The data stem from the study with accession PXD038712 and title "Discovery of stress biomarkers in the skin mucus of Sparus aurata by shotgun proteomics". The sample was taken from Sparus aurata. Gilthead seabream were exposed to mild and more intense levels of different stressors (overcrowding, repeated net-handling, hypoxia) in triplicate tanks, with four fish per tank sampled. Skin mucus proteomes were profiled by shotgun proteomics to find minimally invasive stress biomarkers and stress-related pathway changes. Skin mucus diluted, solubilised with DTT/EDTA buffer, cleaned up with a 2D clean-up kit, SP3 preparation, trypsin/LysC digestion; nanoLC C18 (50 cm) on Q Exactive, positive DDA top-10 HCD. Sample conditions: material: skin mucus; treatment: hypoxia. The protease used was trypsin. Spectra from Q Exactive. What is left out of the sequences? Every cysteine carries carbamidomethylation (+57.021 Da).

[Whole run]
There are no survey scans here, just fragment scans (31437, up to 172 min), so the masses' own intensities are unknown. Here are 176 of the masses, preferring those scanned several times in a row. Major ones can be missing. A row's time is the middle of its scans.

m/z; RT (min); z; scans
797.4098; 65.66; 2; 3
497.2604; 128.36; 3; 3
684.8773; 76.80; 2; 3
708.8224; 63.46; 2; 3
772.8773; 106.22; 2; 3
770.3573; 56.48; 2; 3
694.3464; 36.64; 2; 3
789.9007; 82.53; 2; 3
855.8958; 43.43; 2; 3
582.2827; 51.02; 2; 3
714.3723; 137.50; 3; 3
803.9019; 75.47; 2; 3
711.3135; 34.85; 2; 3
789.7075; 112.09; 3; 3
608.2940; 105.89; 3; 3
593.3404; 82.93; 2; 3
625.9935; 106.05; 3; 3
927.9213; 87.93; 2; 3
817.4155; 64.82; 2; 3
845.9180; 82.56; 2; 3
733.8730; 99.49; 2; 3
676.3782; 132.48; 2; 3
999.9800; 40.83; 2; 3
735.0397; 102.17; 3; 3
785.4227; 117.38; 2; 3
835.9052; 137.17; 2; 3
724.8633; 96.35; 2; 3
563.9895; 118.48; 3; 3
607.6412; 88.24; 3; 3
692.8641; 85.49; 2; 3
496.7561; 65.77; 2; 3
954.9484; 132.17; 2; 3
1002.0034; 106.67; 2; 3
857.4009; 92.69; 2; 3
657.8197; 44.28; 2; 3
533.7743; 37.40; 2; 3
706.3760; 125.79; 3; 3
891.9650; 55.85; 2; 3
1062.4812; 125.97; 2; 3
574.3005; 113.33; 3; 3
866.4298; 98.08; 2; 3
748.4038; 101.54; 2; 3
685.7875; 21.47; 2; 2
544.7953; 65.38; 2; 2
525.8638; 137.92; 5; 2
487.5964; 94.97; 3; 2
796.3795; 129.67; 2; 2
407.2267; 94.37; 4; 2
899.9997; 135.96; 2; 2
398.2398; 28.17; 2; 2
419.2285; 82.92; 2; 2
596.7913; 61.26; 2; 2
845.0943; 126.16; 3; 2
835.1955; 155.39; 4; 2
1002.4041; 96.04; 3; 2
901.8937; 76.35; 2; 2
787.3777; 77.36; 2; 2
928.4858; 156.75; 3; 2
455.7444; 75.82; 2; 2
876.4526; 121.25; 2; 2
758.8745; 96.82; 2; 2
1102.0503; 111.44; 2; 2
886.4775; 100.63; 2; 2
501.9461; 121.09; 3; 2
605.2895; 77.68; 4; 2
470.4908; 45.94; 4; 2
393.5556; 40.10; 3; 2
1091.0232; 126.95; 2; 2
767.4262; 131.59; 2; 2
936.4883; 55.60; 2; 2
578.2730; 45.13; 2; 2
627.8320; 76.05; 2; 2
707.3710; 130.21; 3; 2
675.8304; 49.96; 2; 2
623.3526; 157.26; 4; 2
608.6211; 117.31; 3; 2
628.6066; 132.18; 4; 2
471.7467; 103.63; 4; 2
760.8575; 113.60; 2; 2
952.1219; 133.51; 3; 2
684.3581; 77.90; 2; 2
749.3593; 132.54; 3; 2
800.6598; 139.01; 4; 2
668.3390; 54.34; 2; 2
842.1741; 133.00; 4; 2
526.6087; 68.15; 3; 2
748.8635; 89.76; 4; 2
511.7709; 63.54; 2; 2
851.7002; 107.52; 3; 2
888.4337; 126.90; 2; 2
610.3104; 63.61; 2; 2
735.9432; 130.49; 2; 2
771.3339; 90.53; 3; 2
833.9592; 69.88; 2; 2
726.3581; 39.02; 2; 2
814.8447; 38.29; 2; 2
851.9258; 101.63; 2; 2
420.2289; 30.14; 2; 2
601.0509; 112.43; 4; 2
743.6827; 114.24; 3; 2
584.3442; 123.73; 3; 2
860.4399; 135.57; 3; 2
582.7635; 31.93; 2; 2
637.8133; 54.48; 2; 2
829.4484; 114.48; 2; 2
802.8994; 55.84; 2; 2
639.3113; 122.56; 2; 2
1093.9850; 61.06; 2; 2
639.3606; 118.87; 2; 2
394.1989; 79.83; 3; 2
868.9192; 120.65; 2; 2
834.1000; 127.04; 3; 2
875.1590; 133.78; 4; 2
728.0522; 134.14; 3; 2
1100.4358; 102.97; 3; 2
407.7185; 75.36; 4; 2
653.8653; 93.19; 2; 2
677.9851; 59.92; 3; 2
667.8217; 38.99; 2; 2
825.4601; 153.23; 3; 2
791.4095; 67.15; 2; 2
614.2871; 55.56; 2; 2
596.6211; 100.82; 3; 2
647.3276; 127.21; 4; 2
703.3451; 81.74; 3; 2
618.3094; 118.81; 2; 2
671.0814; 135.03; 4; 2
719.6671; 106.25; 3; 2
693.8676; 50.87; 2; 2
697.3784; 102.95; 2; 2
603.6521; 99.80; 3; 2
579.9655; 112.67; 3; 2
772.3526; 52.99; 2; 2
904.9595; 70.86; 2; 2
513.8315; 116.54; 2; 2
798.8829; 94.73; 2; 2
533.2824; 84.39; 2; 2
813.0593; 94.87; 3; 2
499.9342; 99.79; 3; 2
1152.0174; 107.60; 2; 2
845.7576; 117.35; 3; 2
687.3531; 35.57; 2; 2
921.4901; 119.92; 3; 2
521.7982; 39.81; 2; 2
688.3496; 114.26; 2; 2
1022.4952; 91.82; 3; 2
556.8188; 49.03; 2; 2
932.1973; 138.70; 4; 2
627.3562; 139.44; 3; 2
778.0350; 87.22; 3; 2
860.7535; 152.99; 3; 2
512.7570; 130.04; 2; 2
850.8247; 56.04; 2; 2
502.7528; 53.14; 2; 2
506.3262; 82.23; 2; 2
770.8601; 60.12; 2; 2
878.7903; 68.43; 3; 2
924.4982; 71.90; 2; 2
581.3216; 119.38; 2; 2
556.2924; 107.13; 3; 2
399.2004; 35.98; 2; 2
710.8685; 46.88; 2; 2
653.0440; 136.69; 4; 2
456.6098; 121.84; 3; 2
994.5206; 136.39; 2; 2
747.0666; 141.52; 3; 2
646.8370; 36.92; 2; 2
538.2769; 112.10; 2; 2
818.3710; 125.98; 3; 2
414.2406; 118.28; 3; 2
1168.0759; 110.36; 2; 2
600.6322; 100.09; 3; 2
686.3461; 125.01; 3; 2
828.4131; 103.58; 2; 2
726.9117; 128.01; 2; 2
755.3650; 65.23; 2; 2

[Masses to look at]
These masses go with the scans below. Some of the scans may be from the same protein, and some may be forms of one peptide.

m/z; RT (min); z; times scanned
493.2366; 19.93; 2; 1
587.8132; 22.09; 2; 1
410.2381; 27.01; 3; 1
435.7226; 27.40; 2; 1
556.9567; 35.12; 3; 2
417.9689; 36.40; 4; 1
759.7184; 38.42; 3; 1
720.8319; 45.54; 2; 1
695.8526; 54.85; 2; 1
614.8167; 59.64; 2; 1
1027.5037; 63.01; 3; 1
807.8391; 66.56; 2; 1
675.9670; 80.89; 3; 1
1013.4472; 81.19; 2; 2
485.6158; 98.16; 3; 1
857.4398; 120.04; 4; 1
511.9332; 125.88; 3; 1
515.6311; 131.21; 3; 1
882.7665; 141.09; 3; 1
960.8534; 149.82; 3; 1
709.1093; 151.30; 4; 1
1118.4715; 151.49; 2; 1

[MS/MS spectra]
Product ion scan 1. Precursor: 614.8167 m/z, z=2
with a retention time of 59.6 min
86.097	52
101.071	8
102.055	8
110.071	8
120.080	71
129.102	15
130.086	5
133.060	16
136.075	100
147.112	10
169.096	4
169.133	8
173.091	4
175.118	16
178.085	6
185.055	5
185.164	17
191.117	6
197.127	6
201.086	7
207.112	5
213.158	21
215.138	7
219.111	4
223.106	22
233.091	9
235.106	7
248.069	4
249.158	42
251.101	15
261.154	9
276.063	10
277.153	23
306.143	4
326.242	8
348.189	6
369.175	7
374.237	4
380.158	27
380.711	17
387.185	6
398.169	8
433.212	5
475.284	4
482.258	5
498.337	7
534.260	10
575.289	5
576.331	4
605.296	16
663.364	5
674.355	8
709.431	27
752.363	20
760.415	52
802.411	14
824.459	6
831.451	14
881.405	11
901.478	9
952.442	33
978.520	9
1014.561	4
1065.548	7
Interpretation: YSFAPSTTINK
Reliability: confident, 99%
Assignments: 86.097 is imm L/I, 120.080 is imm F, 129.102 is y_1-H2O, 130.086 is y_1-NH3, 136.075 is imm Y, 147.112 is y_1, 169.096 is internal-AP, 191.117 is internal-FA-CO, 197.127 is internal-TI-H2O, 207.112 is internal-SF-CO, 215.138 is internal-TI, 219.111 is internal-FA, 223.106 is a_2, 233.091 is b_2-H2O, 235.106 is internal-SF, 251.101 is b_2, 261.154 is y_2, 306.143 is internal-SFA, 374.237 is y_3, 380.158 is b_3-H2O, 380.711 is y_7²⁺, 387.185 is internal-PSTT, 398.169 is b_3, 475.284 is y_4, 576.331 is y_5, 663.364 is y_6, 760.415 is y_7, 831.451 is y_8, 978.520 is y_9, 1065.548 is y_10
Looks chimeric with: YLAEFATGNSR (2+), giving 175.118 is y_1, 277.153 is b_2, 348.189 is b_3, 433.212 is y_4, 534.260 is y_5, 605.296 is y_6, 752.363 is y_7, 881.405 is y_8, 952.442 is y_9

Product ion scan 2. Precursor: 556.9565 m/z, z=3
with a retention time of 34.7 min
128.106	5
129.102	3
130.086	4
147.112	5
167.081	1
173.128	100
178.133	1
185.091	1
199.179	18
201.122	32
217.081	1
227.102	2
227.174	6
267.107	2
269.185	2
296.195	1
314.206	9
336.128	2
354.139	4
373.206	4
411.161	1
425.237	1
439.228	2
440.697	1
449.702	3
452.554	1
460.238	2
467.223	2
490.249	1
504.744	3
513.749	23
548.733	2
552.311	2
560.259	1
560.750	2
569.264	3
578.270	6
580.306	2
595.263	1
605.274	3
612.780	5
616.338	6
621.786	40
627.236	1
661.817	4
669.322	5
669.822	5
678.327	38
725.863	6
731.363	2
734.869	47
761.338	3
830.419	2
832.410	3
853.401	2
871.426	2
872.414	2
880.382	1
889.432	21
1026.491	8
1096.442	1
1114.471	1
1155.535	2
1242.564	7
Interpretation: SIIISEHGTDRSPEK
Reliability: confident, 99%
Assignments: 129.102 is y_1-H2O, 130.086 is y_1-NH3, 147.112 is y_1, 167.081 is internal-SP-H2O, 173.128 is a_2, 185.091 is internal-SP, 199.179 is internal-II-CO, 201.122 is b_2, 217.081 is internal-SE, 227.102 is internal-PE, 227.174 is internal-II, 267.107 is internal-EH, 296.195 is b_3-H2O, 314.206 is b_3, 336.128 is internal-SEH-H2O, 354.139 is internal-SEH, 373.206 is y_3, 411.161 is internal-SEHG, 452.554 is y_12³⁺, 460.238 is y_4, 467.223 is internal-ISEH, 490.249 is y_13³⁺, 504.744 is y_9-H2O²⁺, 513.749 is y_9²⁺, 569.264 is y_10-H2O²⁺, 578.270 is y_10²⁺, 612.780 is y_11-H2O²⁺, 616.338 is y_5, 621.786 is y_11²⁺, 669.322 is y_12-H2O²⁺, 669.822 is y_12-H2O²⁺ isotope, 678.327 is y_12²⁺, 725.863 is y_13-H2O²⁺, 731.363 is y_6, 734.869 is y_13²⁺, 832.410 is y_7, 871.426 is y_8-H2O, 872.414 is y_8-NH3, 889.432 is y_8, 1026.491 is y_9, 1155.535 is y_10, 1242.564 is y_11

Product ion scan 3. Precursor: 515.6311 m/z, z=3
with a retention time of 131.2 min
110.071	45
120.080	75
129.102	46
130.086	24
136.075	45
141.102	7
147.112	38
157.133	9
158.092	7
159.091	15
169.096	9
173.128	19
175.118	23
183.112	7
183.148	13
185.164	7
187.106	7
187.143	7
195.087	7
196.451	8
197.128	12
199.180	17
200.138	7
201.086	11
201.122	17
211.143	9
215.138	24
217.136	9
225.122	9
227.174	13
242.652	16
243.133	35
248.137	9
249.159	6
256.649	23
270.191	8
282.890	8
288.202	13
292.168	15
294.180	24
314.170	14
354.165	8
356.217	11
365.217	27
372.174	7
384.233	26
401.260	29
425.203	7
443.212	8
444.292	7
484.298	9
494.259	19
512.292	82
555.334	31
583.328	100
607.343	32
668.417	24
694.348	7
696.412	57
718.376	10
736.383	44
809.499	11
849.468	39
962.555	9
Interpretation: RLNQALLEIEAFK
Reliability: confident, 99%
Assignments: 120.080 is imm F, 129.102 is y_1-H2O, 130.086 is y_1-NH3, 147.112 is y_1, 183.112 is y_3²⁺, 199.180 is internal-LL-CO, 201.086 is internal-EA, 215.138 is internal-LE-CO, 225.122 is internal-LE-H2O, 227.174 is internal-LL, 243.133 is internal-LE, 248.137 is b_4-NH3²⁺, 256.649 is b_4²⁺, 270.191 is b_2, 292.168 is b_5²⁺, 294.180 is y_2, 314.170 is internal-IEA, 354.165 is internal-EIE-H2O, 356.217 is internal-LLE, 365.217 is y_3, 372.174 is internal-EIE, 384.233 is b_3, 443.212 is internal-EIEA, 484.298 is a_4, 494.259 is y_4, 512.292 is b_4, 555.334 is a_5, 583.328 is b_5, 607.343 is y_5, 668.417 is a_6, 696.412 is b_6, 718.376 is y_6-H2O, 736.383 is y_6, 809.499 is b_7, 849.468 is y_7, 962.555 is y_8

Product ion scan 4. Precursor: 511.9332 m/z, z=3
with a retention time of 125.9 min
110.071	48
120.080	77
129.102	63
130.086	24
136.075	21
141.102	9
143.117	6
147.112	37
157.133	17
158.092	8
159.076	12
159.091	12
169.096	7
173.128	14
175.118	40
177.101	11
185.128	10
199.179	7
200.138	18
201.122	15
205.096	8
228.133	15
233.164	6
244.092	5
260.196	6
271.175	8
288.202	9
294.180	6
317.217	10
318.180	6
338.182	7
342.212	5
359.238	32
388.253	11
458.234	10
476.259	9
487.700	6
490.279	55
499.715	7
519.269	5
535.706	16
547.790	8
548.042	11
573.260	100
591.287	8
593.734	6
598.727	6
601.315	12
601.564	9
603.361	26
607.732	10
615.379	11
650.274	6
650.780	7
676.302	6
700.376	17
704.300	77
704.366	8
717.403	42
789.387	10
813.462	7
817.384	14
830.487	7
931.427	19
Interpretation: RVSDDMLNLMALR
Reliability: confident, 99%
Assignments: 120.080 is b_2-NH3²⁺, 157.133 is internal-AL-CO, 158.092 is y_1-NH3, 175.118 is y_1, 185.128 is internal-AL, 200.138 is internal-LN-CO, 228.133 is internal-LN, 271.175 is y_2-NH3, 288.202 is y_2, 342.212 is y_3-NH3, 359.238 is y_3, 458.234 is b_4, 490.279 is y_4, 573.260 is b_5, 603.361 is y_5, 676.302 is a_6, 700.376 is y_6-NH3, 704.300 is b_6, 717.403 is y_6, 789.387 is a_7, 813.462 is y_7-NH3, 817.384 is b_7, 830.487 is y_7, 931.427 is b_8

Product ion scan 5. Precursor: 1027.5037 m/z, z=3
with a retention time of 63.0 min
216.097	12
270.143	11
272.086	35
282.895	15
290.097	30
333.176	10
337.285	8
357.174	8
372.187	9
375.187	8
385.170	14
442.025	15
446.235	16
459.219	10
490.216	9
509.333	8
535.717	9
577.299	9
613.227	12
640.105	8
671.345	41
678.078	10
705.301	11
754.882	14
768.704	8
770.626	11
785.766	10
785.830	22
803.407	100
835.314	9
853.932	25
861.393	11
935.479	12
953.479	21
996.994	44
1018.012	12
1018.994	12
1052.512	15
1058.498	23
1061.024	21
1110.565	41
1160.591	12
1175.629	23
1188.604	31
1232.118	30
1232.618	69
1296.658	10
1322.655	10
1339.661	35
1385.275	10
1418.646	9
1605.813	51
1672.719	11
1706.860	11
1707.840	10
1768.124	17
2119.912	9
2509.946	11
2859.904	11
Interpretation: SDSISQSGVVQSAQTPPMQRPVEPQGGQGK
Reliability: fairly confident, 90%
Assignments: 216.097 is internal-SQ, 272.086 is b_3-H2O, 290.097 is b_3, 372.187 is y_4-NH3, 385.170 is b_4-H2O, 446.235 is y_5, 490.216 is b_5, 671.345 is y_7, 705.301 is b_7, 754.882 is y_14²⁺, 803.407 is y_15²⁺, 853.932 is y_16²⁺, 861.393 is b_9, 953.479 is y_18²⁺, 996.994 is y_19²⁺, 1052.512 is y_20-NH3²⁺, 1061.024 is y_20²⁺, 1110.565 is y_21²⁺, 1188.604 is y_23²⁺, 1232.118 is y_24²⁺, 1232.618 is y_24²⁺ isotope, 1339.661 is y_26²⁺, 1605.813 is y_15, 1706.860 is y_16

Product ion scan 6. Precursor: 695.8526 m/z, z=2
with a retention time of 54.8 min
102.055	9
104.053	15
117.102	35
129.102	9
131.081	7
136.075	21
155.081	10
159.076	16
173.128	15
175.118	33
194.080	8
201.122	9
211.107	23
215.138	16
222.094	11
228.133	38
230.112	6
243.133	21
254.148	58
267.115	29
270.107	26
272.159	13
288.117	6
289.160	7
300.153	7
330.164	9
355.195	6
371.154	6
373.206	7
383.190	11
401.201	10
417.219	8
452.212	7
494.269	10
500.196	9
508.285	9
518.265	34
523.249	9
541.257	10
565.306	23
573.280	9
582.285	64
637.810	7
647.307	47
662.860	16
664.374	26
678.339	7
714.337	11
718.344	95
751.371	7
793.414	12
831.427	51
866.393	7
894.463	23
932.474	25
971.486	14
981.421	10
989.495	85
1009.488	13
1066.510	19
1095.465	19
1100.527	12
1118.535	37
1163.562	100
Interpretation: VQPGDTEVAGYVR
Reliability: confident, 99%
Assignments: 102.055 is imm E, 136.075 is imm Y, 175.118 is y_1, 211.107 is b_2-NH3, 228.133 is b_2, 270.107 is internal-PGD, 300.153 is internal-EVA, 330.164 is internal-TEV, 371.154 is internal-PGDT, 494.269 is y_4, 500.196 is internal-PGDTE, 565.306 is y_5, 573.280 is y_11-H2O²⁺, 582.285 is y_11²⁺, 664.374 is y_6, 793.414 is y_7, 894.463 is y_8, 1009.488 is y_9, 1066.510 is y_10, 1163.562 is y_11
Looks chimeric with: ASLEGTLAETQNR (2+), giving 159.076 is b_2, 272.159 is b_3, 289.160 is y_2, 401.201 is b_4, 417.219 is y_3, 518.265 is y_4, 647.307 is y_5, 718.344 is y_6, 831.427 is y_7, 932.474 is y_8, 989.495 is y_9, 1118.535 is y_10

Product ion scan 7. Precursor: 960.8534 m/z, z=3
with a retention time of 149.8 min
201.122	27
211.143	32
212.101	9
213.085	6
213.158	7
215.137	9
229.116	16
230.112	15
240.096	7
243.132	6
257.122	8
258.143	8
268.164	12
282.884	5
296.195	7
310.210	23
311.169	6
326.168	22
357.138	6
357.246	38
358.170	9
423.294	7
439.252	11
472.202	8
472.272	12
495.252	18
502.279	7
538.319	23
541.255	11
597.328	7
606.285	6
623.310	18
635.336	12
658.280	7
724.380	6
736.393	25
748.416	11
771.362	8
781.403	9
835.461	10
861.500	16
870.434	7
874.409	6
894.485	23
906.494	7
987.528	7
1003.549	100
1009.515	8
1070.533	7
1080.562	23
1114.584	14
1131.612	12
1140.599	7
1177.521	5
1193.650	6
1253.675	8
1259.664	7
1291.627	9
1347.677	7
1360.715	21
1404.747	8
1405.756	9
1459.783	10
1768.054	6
Interpretation: DIPIVIDADGLWLVTQQPAVIQGYQK
Reliability: confident, 99%
Assignments: 201.122 is a_2, 211.143 is internal-IP, 212.101 is internal-TQ-H2O, 213.158 is internal-IV, 229.116 is b_2, 230.112 is internal-TQ, 257.122 is internal-QQ, 258.143 is y_2-NH3, 268.164 is internal-PAV, 310.210 is internal-PIV, 326.168 is b_3, 358.170 is internal-TQQ, 423.294 is internal-IPIV, 439.252 is b_4, 495.252 is y_4, 502.279 is y_9²⁺, 538.319 is b_5, 606.285 is y_5-NH3, 623.310 is y_5, 736.393 is y_6, 748.416 is b_7-H2O, 835.461 is y_7, 906.494 is y_8, 1003.549 is y_9, 1009.515 is b_10, 1114.584 is y_10-NH3, 1131.612 is y_10, 1259.664 is y_11, 1360.715 is y_12, 1459.783 is y_13

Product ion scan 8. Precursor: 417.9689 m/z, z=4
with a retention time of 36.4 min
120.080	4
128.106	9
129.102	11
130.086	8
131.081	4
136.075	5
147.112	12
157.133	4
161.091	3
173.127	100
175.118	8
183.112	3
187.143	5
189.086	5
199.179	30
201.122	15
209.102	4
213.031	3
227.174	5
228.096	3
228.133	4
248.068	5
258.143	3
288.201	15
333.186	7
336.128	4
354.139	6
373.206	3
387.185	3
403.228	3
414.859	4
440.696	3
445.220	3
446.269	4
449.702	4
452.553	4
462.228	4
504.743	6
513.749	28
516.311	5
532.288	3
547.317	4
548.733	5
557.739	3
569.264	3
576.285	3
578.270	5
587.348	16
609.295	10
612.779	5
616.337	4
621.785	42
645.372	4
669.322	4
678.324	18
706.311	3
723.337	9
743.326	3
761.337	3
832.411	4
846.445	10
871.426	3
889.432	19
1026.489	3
Same neutral mass as scan 2, in a different charge state, but 2 min later. Shared peaks include that scan's y_7, y_8, y_9, y_9²⁺, y_10²⁺, y_11²⁺, y_12²⁺ and y_12³⁺.
Interpretation: SIIISEHGTDRSPEK
Reliability: confident, 99%
Assignments: 129.102 is y_1-H2O, 130.086 is y_1-NH3, 147.112 is y_1, 173.127 is a_2, 183.112 is b_2-H2O, 199.179 is internal-II-CO, 201.122 is b_2, 227.174 is internal-II, 258.143 is y_2-H2O, 336.128 is internal-SEH-H2O, 354.139 is internal-SEH, 373.206 is y_3, 414.859 is y_11³⁺, 445.220 is y_8²⁺, 452.553 is y_12³⁺, 504.743 is y_9-H2O²⁺, 513.749 is y_9²⁺, 569.264 is y_10-H2O²⁺, 578.270 is y_10²⁺, 612.779 is y_11-H2O²⁺, 616.337 is y_5, 621.785 is y_11²⁺, 669.322 is y_12-H2O²⁺, 678.324 is y_12²⁺, 832.411 is y_7, 871.426 is y_8-H2O, 889.432 is y_8, 1026.489 is y_9

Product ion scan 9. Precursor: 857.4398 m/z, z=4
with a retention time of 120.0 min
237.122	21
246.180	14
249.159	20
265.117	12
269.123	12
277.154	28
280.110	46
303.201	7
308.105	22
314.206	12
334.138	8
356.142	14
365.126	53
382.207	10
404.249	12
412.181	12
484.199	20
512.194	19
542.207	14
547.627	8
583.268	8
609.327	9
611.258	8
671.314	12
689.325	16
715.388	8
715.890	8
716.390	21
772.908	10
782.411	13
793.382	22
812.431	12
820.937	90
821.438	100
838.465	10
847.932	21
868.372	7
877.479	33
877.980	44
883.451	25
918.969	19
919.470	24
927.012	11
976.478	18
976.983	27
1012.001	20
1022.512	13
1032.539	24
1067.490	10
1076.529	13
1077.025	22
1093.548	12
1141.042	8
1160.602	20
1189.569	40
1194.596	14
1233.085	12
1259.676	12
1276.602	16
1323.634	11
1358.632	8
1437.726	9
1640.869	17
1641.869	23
Interpretation: SLIGCGTPQGETSANTVLPNGLVQGHAYTVTGVK
Reliability: fairly confident, 90%
Assignments: 246.180 is y_2, 269.123 is internal-PNG, 303.201 is y_3, 314.206 is b_3, 382.207 is internal-LPNG, 404.249 is y_4, 412.181 is internal-PQGE, 547.627 is y_16³⁺, 671.314 is b_7-H2O, 689.325 is b_7, 715.388 is y_14²⁺, 715.890 is y_14²⁺ isotope, 812.431 is y_16-NH3²⁺, 820.937 is y_16²⁺, 821.438 is y_8-NH3, 838.465 is y_8, 877.479 is y_17²⁺, 877.980 is y_17²⁺ isotope, 927.012 is y_18²⁺, 1032.539 is y_10, 1160.602 is y_11, 1259.676 is y_12, 1640.869 is y_16, 1641.869 is y_16 isotope
Looks chimeric with: CFGFVTYSSPEEADAAMAARPHTVDGNAVEVK (4+), giving 308.105 is b_2, 365.126 is b_3, 512.194 is b_4, 611.258 is b_5, 716.390 is y_7

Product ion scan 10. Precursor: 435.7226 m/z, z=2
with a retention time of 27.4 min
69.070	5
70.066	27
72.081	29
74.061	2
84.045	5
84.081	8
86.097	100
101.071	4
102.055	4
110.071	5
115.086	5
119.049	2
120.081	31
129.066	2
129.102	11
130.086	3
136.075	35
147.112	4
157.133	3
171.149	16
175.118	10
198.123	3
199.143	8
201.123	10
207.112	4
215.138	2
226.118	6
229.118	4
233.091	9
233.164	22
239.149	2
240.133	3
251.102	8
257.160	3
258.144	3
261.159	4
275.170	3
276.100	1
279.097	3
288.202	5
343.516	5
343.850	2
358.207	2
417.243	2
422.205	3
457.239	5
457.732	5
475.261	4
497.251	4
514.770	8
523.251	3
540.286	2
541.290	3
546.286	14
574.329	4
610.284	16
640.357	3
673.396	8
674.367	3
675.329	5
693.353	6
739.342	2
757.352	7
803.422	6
Interpretation: IFSTM(ox)QK
Reliability: confident, 99%
Assignments: 74.061 is imm T, 84.045 is imm Q-NH3, 84.081 is imm K-NH3, 86.097 is imm L/I, 101.071 is imm Q, 120.081 is imm F, 129.102 is y_1-H2O, 130.086 is y_1-NH3, 147.112 is y_1, 233.164 is a_2, 257.160 is y_2-H2O, 258.144 is y_2-NH3, 261.159 is b_2, 275.170 is y_2, 358.207 is y_3-CH4SO, 422.205 is y_3, 523.251 is y_4, 610.284 is y_5, 693.353 is y_6-CH4SO, 739.342 is y_6-H2O, 757.352 is y_6
Looks chimeric with: YDPQKEEELR (3+), giving 175.118 is y_1, 279.097 is b_2, 288.202 is y_2, 417.243 is y_3, 546.286 is y_4, 675.329 is y_5, 803.422 is y_6

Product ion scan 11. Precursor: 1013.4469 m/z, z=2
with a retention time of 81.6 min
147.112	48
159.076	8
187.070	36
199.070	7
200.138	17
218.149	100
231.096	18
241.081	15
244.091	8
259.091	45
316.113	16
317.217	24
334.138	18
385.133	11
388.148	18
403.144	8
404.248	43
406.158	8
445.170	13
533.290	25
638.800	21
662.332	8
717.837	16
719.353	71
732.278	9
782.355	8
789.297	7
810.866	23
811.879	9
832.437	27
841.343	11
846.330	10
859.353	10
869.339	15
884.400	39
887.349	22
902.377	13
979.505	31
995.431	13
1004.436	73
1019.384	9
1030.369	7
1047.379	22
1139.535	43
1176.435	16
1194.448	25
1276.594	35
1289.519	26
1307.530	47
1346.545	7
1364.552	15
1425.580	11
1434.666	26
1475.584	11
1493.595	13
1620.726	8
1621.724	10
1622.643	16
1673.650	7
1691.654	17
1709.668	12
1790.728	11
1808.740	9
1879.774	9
Interpretation: EEFGEGTHCFIGEESVAK
Reliability: confident, 99%
Assignments: 147.112 is y_1, 159.076 is internal-GT, 187.070 is internal-GE, 200.138 is y_2-H2O, 218.149 is y_2, 231.096 is a_2, 241.081 is b_2-H2O, 244.091 is internal-GEG, 259.091 is b_2, 316.113 is internal-GEE, 317.217 is y_3, 334.138 is internal-EFG, 388.148 is b_3-H2O, 403.144 is internal-GEES, 404.248 is y_4, 406.158 is b_3, 445.170 is b_4-H2O, 533.290 is y_5, 638.800 is y_11²⁺, 662.332 is y_6, 717.837 is y_13²⁺, 719.353 is y_7, 732.278 is b_7-H2O, 782.355 is y_14²⁺, 810.866 is y_15²⁺, 832.437 is y_8, 846.330 is b_15-H2O²⁺, 859.353 is a_8, 869.339 is b_8-H2O, 884.400 is y_16²⁺, 887.349 is b_8, 979.505 is y_9, 1004.436 is precursor-H2O²⁺, 1019.384 is a_9, 1047.379 is b_9, 1139.535 is y_10, 1176.435 is b_10-H2O, 1194.448 is b_10, 1276.594 is y_11, 1289.519 is b_11-H2O, 1307.530 is b_11, 1346.545 is b_12-H2O, 1364.552 is b_12, 1434.666 is y_13, 1475.584 is b_13-H2O, 1493.595 is b_13, 1620.726 is y_15, 1621.724 is y_15 isotope, 1622.643 is b_14, 1691.654 is b_15-H2O, 1709.668 is b_15, 1790.728 is b_16-H2O, 1808.740 is b_16, 1879.774 is b_17

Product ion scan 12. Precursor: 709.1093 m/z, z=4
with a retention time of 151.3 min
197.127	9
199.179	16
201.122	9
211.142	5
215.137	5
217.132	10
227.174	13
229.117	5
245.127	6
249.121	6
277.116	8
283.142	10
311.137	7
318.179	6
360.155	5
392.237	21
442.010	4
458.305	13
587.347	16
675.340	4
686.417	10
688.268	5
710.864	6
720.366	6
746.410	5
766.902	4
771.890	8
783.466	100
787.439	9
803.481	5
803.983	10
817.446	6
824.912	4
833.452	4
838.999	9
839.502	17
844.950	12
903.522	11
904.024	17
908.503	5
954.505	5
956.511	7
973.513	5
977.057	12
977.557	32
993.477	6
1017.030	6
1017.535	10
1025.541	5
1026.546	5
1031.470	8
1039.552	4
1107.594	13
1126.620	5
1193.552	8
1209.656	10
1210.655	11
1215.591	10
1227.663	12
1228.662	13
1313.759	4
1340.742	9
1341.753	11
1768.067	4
Interpretation: CGGQGDLLSGSLGVLAHWAHAASAAGTLR
Reliability: fairly confident, 90%
Assignments: 688.268 is b_7, 746.410 is y_8, 766.902 is y_15²⁺, 817.446 is y_9, 844.950 is y_17²⁺, 954.505 is y_10, 973.513 is y_20²⁺, 1017.030 is y_21²⁺, 1017.535 is y_21²⁺ isotope, 1025.541 is y_11, 1026.546 is y_11 isotope

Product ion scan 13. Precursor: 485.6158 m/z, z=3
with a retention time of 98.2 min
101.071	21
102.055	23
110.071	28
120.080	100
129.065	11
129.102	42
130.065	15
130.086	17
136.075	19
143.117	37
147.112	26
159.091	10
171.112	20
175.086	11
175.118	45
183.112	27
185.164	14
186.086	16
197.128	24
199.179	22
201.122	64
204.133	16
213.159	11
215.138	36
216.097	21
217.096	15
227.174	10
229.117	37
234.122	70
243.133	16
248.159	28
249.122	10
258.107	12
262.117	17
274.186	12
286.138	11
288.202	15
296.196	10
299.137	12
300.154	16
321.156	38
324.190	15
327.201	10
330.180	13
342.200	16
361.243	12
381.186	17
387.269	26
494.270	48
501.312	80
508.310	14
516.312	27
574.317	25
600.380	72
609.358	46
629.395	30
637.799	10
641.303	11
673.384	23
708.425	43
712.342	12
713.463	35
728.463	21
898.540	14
Interpretation: EVISQGQIVNLVR
Reliability: confident, 99%
Assignments: 101.071 is imm Q, 102.055 is a_1, 175.118 is y_1, 201.122 is a_2, 229.117 is b_2, 274.186 is y_2, 324.190 is b_3-H2O, 327.201 is internal-IVN, 342.200 is b_3, 387.269 is y_3, 501.312 is y_4, 600.380 is y_5, 713.463 is y_6, 898.540 is y_8

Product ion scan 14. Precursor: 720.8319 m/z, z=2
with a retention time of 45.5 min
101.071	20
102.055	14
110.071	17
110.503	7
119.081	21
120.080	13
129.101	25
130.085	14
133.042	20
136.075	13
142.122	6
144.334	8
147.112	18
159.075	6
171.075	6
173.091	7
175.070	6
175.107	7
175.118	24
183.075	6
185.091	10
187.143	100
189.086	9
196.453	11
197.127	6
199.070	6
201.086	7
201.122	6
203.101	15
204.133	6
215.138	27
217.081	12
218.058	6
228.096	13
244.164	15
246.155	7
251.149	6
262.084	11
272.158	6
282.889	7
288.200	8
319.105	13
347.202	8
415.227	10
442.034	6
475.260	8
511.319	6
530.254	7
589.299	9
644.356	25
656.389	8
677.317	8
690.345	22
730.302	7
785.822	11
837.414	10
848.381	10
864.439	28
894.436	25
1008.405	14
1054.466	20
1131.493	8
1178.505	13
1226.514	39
Interpretation: TLGDCGFTNQTAR
Reliability: confident, 99%
Assignments: 101.071 is imm Q, 120.080 is imm F, 133.042 is imm C(cam), 175.118 is y_1, 187.143 is a_2, 197.127 is b_2-H2O, 215.138 is b_2, 244.164 is a_3, 246.155 is y_2, 272.158 is b_3, 347.202 is y_3, 475.260 is y_4, 589.299 is y_5, 690.345 is y_6, 837.414 is y_7, 894.436 is y_8, 1054.466 is y_9, 1226.514 is y_11

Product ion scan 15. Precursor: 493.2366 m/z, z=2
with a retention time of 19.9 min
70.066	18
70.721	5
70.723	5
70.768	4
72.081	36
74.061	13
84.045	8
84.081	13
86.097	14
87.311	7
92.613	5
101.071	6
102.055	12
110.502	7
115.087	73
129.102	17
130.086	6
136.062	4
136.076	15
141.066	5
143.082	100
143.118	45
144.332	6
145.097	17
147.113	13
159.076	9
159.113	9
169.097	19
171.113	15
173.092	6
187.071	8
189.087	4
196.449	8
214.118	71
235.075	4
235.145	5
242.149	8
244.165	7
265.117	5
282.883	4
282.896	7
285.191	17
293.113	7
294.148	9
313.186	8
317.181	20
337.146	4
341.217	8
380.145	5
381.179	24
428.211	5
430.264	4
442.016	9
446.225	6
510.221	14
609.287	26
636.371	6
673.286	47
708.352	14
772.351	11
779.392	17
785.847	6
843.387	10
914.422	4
Interpretation: AAAVYESM(ox)K
Reliability: confident, 99%
Assignments: 72.081 is imm V, 84.045 is imm E-H2O, 84.081 is imm K-NH3, 102.055 is imm E, 115.087 is a_2, 129.102 is y_1-H2O, 130.086 is y_1-NH3, 136.076 is imm Y, 143.082 is b_2, 143.118 is internal-AV-CO, 147.113 is y_1, 171.113 is internal-AV, 214.118 is b_3, 235.075 is internal-SM(ox), 242.149 is internal-AAV, 265.117 is internal-YE-CO, 285.191 is a_4, 293.113 is internal-YE, 294.148 is y_2, 313.186 is b_4, 317.181 is y_3-CH4SO, 337.146 is y_5²⁺, 380.145 is internal-YES, 381.179 is y_3, 446.225 is y_4-CH4SO, 510.221 is y_4, 609.287 is y_5-CH4SO, 673.286 is y_5, 708.352 is y_6-CH4SO, 772.351 is y_6, 779.392 is y_7-CH4SO, 843.387 is y_7, 914.422 is y_8

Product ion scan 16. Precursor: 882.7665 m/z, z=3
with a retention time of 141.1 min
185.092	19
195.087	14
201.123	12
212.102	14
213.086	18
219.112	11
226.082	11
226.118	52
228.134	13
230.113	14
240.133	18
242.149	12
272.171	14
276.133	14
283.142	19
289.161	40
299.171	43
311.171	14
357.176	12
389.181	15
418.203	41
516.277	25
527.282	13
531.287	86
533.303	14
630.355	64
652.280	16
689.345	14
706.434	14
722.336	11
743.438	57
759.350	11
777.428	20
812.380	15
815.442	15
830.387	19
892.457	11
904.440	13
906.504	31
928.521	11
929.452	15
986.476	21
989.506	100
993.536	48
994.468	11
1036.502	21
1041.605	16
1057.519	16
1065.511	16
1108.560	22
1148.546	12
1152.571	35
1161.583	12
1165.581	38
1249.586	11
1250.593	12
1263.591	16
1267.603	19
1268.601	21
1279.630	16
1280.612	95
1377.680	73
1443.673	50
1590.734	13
Interpretation: AVQLDSSEVGAFYNGDSYLVLENR
Reliability: fairly confident, 90%
Assignments: 228.134 is internal-VGA, 276.133 is internal-GAF, 289.161 is y_2, 299.171 is b_3, 357.176 is internal-QLD, 418.203 is y_3, 527.282 is b_5, 531.287 is y_4, 630.355 is y_5, 743.438 is y_6, 812.380 is b_8-H2O, 830.387 is b_8, 906.504 is y_7, 929.452 is b_9, 986.476 is b_10, 993.536 is y_8, 1057.519 is b_11, 1108.560 is y_9, 1148.546 is y_10-NH3, 1165.581 is y_10, 1279.630 is y_11

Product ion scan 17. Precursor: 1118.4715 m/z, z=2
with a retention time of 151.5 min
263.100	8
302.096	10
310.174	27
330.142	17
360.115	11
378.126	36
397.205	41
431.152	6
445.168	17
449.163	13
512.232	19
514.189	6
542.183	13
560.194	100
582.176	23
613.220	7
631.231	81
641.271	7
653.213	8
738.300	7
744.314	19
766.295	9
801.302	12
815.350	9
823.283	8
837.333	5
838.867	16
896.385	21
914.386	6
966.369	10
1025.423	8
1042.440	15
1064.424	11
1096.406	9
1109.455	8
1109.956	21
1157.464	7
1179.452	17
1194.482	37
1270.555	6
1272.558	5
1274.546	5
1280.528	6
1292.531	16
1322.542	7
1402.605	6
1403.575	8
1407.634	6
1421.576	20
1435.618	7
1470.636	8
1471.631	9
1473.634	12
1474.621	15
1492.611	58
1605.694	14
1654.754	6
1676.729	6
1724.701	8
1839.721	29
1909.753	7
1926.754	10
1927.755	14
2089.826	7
Interpretation: not identified

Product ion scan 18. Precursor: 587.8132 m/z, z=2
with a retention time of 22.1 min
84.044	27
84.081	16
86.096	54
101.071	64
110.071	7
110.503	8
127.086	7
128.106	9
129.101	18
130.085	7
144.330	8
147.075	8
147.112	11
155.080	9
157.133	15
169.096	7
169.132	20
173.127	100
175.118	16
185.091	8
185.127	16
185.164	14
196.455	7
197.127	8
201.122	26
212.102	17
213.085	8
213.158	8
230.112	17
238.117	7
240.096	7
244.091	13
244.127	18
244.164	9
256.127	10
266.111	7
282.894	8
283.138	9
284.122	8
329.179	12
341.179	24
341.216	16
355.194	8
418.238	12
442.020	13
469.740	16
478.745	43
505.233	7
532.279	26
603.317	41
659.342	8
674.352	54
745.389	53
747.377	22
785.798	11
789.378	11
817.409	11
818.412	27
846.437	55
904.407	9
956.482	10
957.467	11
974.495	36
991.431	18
Interpretation: TVQTAAANAATR
Reliability: confident, 99%
Assignments: 84.044 is imm Q-NH3, 101.071 is imm Q, 173.127 is a_2, 175.118 is y_1, 201.122 is b_2, 212.102 is internal-QT-H2O, 230.112 is internal-QT, 244.127 is internal-TAA, 329.179 is b_3, 418.238 is y_4, 478.745 is y_10-H2O²⁺, 532.279 is y_5, 603.317 is y_6, 674.352 is y_7, 745.389 is y_8, 846.437 is y_9, 956.482 is y_10-H2O, 957.467 is y_10-NH3, 974.495 is y_10
Looks chimeric with: TGPVASGSAAPTR (2+), giving 256.127 is b_3, 355.194 is b_4, 659.342 is y_7, 817.409 is y_9

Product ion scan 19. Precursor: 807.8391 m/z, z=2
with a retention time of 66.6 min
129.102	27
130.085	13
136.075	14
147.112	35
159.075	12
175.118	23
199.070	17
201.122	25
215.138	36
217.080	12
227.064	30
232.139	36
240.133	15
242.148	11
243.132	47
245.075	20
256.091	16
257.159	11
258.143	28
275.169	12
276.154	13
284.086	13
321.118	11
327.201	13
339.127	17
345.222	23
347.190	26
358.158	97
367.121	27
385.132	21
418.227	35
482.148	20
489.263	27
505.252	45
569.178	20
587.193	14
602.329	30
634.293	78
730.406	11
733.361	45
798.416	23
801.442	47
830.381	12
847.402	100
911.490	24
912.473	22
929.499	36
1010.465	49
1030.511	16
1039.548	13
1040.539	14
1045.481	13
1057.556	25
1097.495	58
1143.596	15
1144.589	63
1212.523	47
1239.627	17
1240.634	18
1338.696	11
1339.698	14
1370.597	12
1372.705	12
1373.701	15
Interpretation: EDGTDSYNVECLGR
Reliability: confident, 99%
Assignments: 136.075 is imm Y, 175.118 is y_1, 217.080 is a_2, 227.064 is b_2-H2O, 232.139 is y_2, 245.075 is b_2, 284.086 is b_3-H2O, 345.222 is y_3, 385.132 is b_4-H2O, 505.252 is y_4, 587.193 is b_6-H2O, 634.293 is y_5, 733.361 is y_6, 830.381 is y_7-NH3, 847.402 is y_7, 1010.465 is y_8, 1097.495 is y_9, 1212.523 is y_10, 1370.597 is y_12
Looks chimeric with: IEDLSQQAQLAAAEK (2+), giving 147.112 is y_1, 243.132 is b_2, 276.154 is y_2, 347.190 is y_3, 358.158 is b_3, 418.227 is y_4, 489.263 is y_5, 730.406 is y_7, 801.442 is y_8, 929.499 is y_9, 1057.556 is y_10, 1144.589 is y_11, 1372.705 is y_13

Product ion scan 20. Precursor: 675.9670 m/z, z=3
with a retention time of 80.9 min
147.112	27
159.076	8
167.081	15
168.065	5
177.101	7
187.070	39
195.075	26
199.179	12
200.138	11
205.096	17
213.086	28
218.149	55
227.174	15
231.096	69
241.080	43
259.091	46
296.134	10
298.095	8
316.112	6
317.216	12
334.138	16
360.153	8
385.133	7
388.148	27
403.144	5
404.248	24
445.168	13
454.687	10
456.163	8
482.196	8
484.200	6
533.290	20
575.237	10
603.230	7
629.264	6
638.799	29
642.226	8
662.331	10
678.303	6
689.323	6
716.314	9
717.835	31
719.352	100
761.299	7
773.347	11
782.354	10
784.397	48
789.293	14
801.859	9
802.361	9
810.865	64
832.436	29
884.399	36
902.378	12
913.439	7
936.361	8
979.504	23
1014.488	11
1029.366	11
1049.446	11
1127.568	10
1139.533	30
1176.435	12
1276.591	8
Same neutral mass as scan 11, in a different charge state. Recurring here: that scan's y_9, y_10, y_11, y_11²⁺, y_13²⁺, y_14²⁺, y_15²⁺ and y_16²⁺.
Interpretation: EEFGEGTHCFIGEESVAK
Reliability: confident, 99%
Assignments: 147.112 is y_1, 159.076 is internal-GT, 177.101 is internal-FG-CO, 187.070 is internal-GE, 200.138 is y_2-H2O, 205.096 is internal-FG, 218.149 is y_2, 231.096 is a_2, 241.080 is b_2-H2O, 259.091 is b_2, 296.134 is internal-GTH, 298.095 is internal-HC, 316.112 is internal-GEE, 317.216 is y_3, 334.138 is internal-EFG, 388.148 is b_3-H2O, 403.144 is internal-GEES, 404.248 is y_4, 445.168 is b_4-H2O, 456.163 is internal-GTHC, 533.290 is y_5, 638.799 is y_11²⁺, 662.331 is y_6, 689.323 is y_12²⁺, 717.835 is y_13²⁺, 719.352 is y_7, 773.347 is y_14-H2O²⁺, 782.354 is y_14²⁺, 801.859 is y_15-H2O²⁺, 802.361 is y_15-H2O²⁺ isotope, 810.865 is y_15²⁺, 832.436 is y_8, 884.399 is y_16²⁺, 979.504 is y_9, 1029.366 is b_9-H2O, 1139.533 is y_10, 1176.435 is b_10-H2O, 1276.591 is y_11

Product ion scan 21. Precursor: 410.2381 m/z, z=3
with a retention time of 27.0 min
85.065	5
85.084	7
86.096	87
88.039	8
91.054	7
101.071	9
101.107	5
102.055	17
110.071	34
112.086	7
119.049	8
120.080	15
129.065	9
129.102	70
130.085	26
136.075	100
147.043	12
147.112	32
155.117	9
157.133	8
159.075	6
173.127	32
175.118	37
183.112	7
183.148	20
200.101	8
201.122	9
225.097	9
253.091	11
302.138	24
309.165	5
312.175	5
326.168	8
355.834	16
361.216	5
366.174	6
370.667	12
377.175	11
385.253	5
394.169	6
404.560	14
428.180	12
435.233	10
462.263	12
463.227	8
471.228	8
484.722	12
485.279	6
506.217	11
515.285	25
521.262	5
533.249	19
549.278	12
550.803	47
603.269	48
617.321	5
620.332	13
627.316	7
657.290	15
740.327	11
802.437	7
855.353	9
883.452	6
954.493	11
Interpretation: KAGAVIREAGEK
Reliability: fairly confident, 90%
Assignments: 86.096 is imm L/I, 101.107 is a_1, 102.055 is imm E, 112.086 is imm R-NH3, 120.080 is b_3-H2O²⁺, 129.102 is y_1-H2O, 130.085 is y_1-NH3, 147.112 is y_1, 183.112 is b_2-NH3, 200.101 is internal-AGA, 404.560 is precursor-NH3³⁺, 515.285 is y_10²⁺, 533.249 is y_5, 550.803 is y_11²⁺, 802.437 is y_7
Looks chimeric with: YPIDHPESDR (3+), giving 175.118 is y_1, 377.175 is y_3, 506.217 is y_4, 603.269 is y_5, 740.327 is y_6, 855.353 is y_7

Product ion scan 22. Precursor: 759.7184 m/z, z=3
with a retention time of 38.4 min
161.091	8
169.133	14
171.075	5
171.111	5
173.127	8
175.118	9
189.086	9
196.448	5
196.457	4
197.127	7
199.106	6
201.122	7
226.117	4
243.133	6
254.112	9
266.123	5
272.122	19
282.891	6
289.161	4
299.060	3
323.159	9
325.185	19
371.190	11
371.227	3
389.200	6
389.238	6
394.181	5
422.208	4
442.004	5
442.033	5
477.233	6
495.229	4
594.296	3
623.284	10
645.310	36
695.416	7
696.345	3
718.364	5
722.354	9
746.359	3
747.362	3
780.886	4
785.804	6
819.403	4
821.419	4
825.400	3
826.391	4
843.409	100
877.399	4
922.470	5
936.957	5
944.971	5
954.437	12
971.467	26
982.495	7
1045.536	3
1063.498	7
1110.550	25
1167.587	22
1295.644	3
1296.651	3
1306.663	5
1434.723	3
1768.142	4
Interpretation: TSTVVTQHQQPVQPTPMQNR
Reliability: confident, 99%
Assignments: 161.091 is a_2, 169.133 is internal-PV-CO, 171.075 is b_2-H2O, 171.111 is internal-PT-CO, 173.127 is internal-TV-CO, 175.118 is y_1, 189.086 is b_2, 197.127 is internal-PV, 199.106 is internal-PT, 201.122 is internal-TV, 226.117 is internal-QP, 266.123 is y_4-NH3²⁺, 272.122 is b_3-H2O, 289.161 is y_2, 323.159 is y_5²⁺, 325.185 is internal-QPV, 371.190 is b_4-H2O, 389.200 is b_4, 394.181 is internal-QHQ, 422.208 is y_7²⁺, 477.233 is y_8-H2O²⁺, 495.229 is internal-TQHQ, 645.310 is y_5, 746.359 is y_6, 780.886 is y_13²⁺, 825.400 is y_7-H2O, 843.409 is y_7, 944.971 is y_16²⁺, 954.437 is y_8-NH3, 971.467 is y_8, 982.495 is b_9, 1110.550 is b_10, 1167.587 is y_10, 1295.644 is y_11, 1296.651 is y_11 isotope, 1306.663 is b_12, 1434.723 is b_13

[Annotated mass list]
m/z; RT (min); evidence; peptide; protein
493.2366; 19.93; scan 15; AAAVYESM(ox)K; DHRS11
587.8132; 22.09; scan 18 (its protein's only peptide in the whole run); TVQTAAANAATR; scamp1 (rests on one peptide)
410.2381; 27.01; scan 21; KAGAVIREAGEK; Inositol-1-monophosphatase (A0A671WGG2)
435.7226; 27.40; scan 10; IFSTM(ox)QK; Inositol-1-monophosphatase (A0A671WGG2)
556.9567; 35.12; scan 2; SIIISEHGTDRSPEK; Inositol-1-monophosphatase (A0A671WGG2)
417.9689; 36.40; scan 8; SIIISEHGTDRSPEK; Inositol-1-monophosphatase (A0A671WGG2)
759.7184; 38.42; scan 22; TSTVVTQHQQPVQPTPMQNR; PDLIM7
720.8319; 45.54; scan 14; TLGDCGFTNQTAR; elob (or a close relative)
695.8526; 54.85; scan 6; VQPGDTEVAGYVR; CPVL
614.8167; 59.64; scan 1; YSFAPSTTINK; PDLIM7
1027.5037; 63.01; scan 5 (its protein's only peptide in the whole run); SDSISQSGVVQSAQTPPMQRPVEPQGGQGK; MINK1 (rests on one peptide)
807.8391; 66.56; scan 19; EDGTDSYNVECLGR; FBLIM1
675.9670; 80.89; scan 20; EEFGEGTHCFIGEESVAK; Inositol-1-monophosphatase (A0A671WGG2)
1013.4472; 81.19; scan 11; EEFGEGTHCFIGEESVAK; Inositol-1-monophosphatase (A0A671WGG2)
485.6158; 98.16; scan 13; EVISQGQIVNLVR; Zgc:136872 (A0A671WTC6)
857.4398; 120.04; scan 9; SLIGCGTPQGETSANTVLPNGLVQGHAYTVTGVK; Zgc:136872 (A0A671WTC6)
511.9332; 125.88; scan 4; RVSDDMLNLMALR; Zgc:136872 (A0A671WTC6)
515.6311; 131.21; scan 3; RLNQALLEIEAFK; GSTZ1
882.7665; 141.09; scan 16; AVQLDSSEVGAFYNGDSYLVLENR; CAPG
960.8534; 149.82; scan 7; DIPIVIDADGLWLVTQQPAVIQGYQK; NAXD
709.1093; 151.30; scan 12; CGGQGDLLSGSLGVLAHWAHAASAAGTLR; NAXD
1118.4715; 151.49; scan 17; unlabelled; -

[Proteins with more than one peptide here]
- Scans 1 and 22: 2 peptides of PDZ and LIM domain protein 7 (PDLIM7, A0A671UTD6). These scans cover residues 84-94 and 178-197 of its 392 residues.
- Scans 2, 8, 10, 11, 20 and 21: 4 peptides of Inositol-1-monophosphatase (LOC115570187, A0A671WGG2). These scans cover residues 19-30, 61-78, 160-174 and 178-184 of its 284 residues.
- Scans 4, 9 and 13: 3 peptides of Zgc:136872 (LOC115565930, A0A671WTC6). These scans cover residues 236-282 and 555-567 of its 628 residues.
- Scans 7 and 12: 2 peptides of ATP-dependent (S)-NAD(P)H-hydrate dehydratase (NAXD, A0A671WA51). These scans cover residues 452-477 and 547-575 of its 625 residues.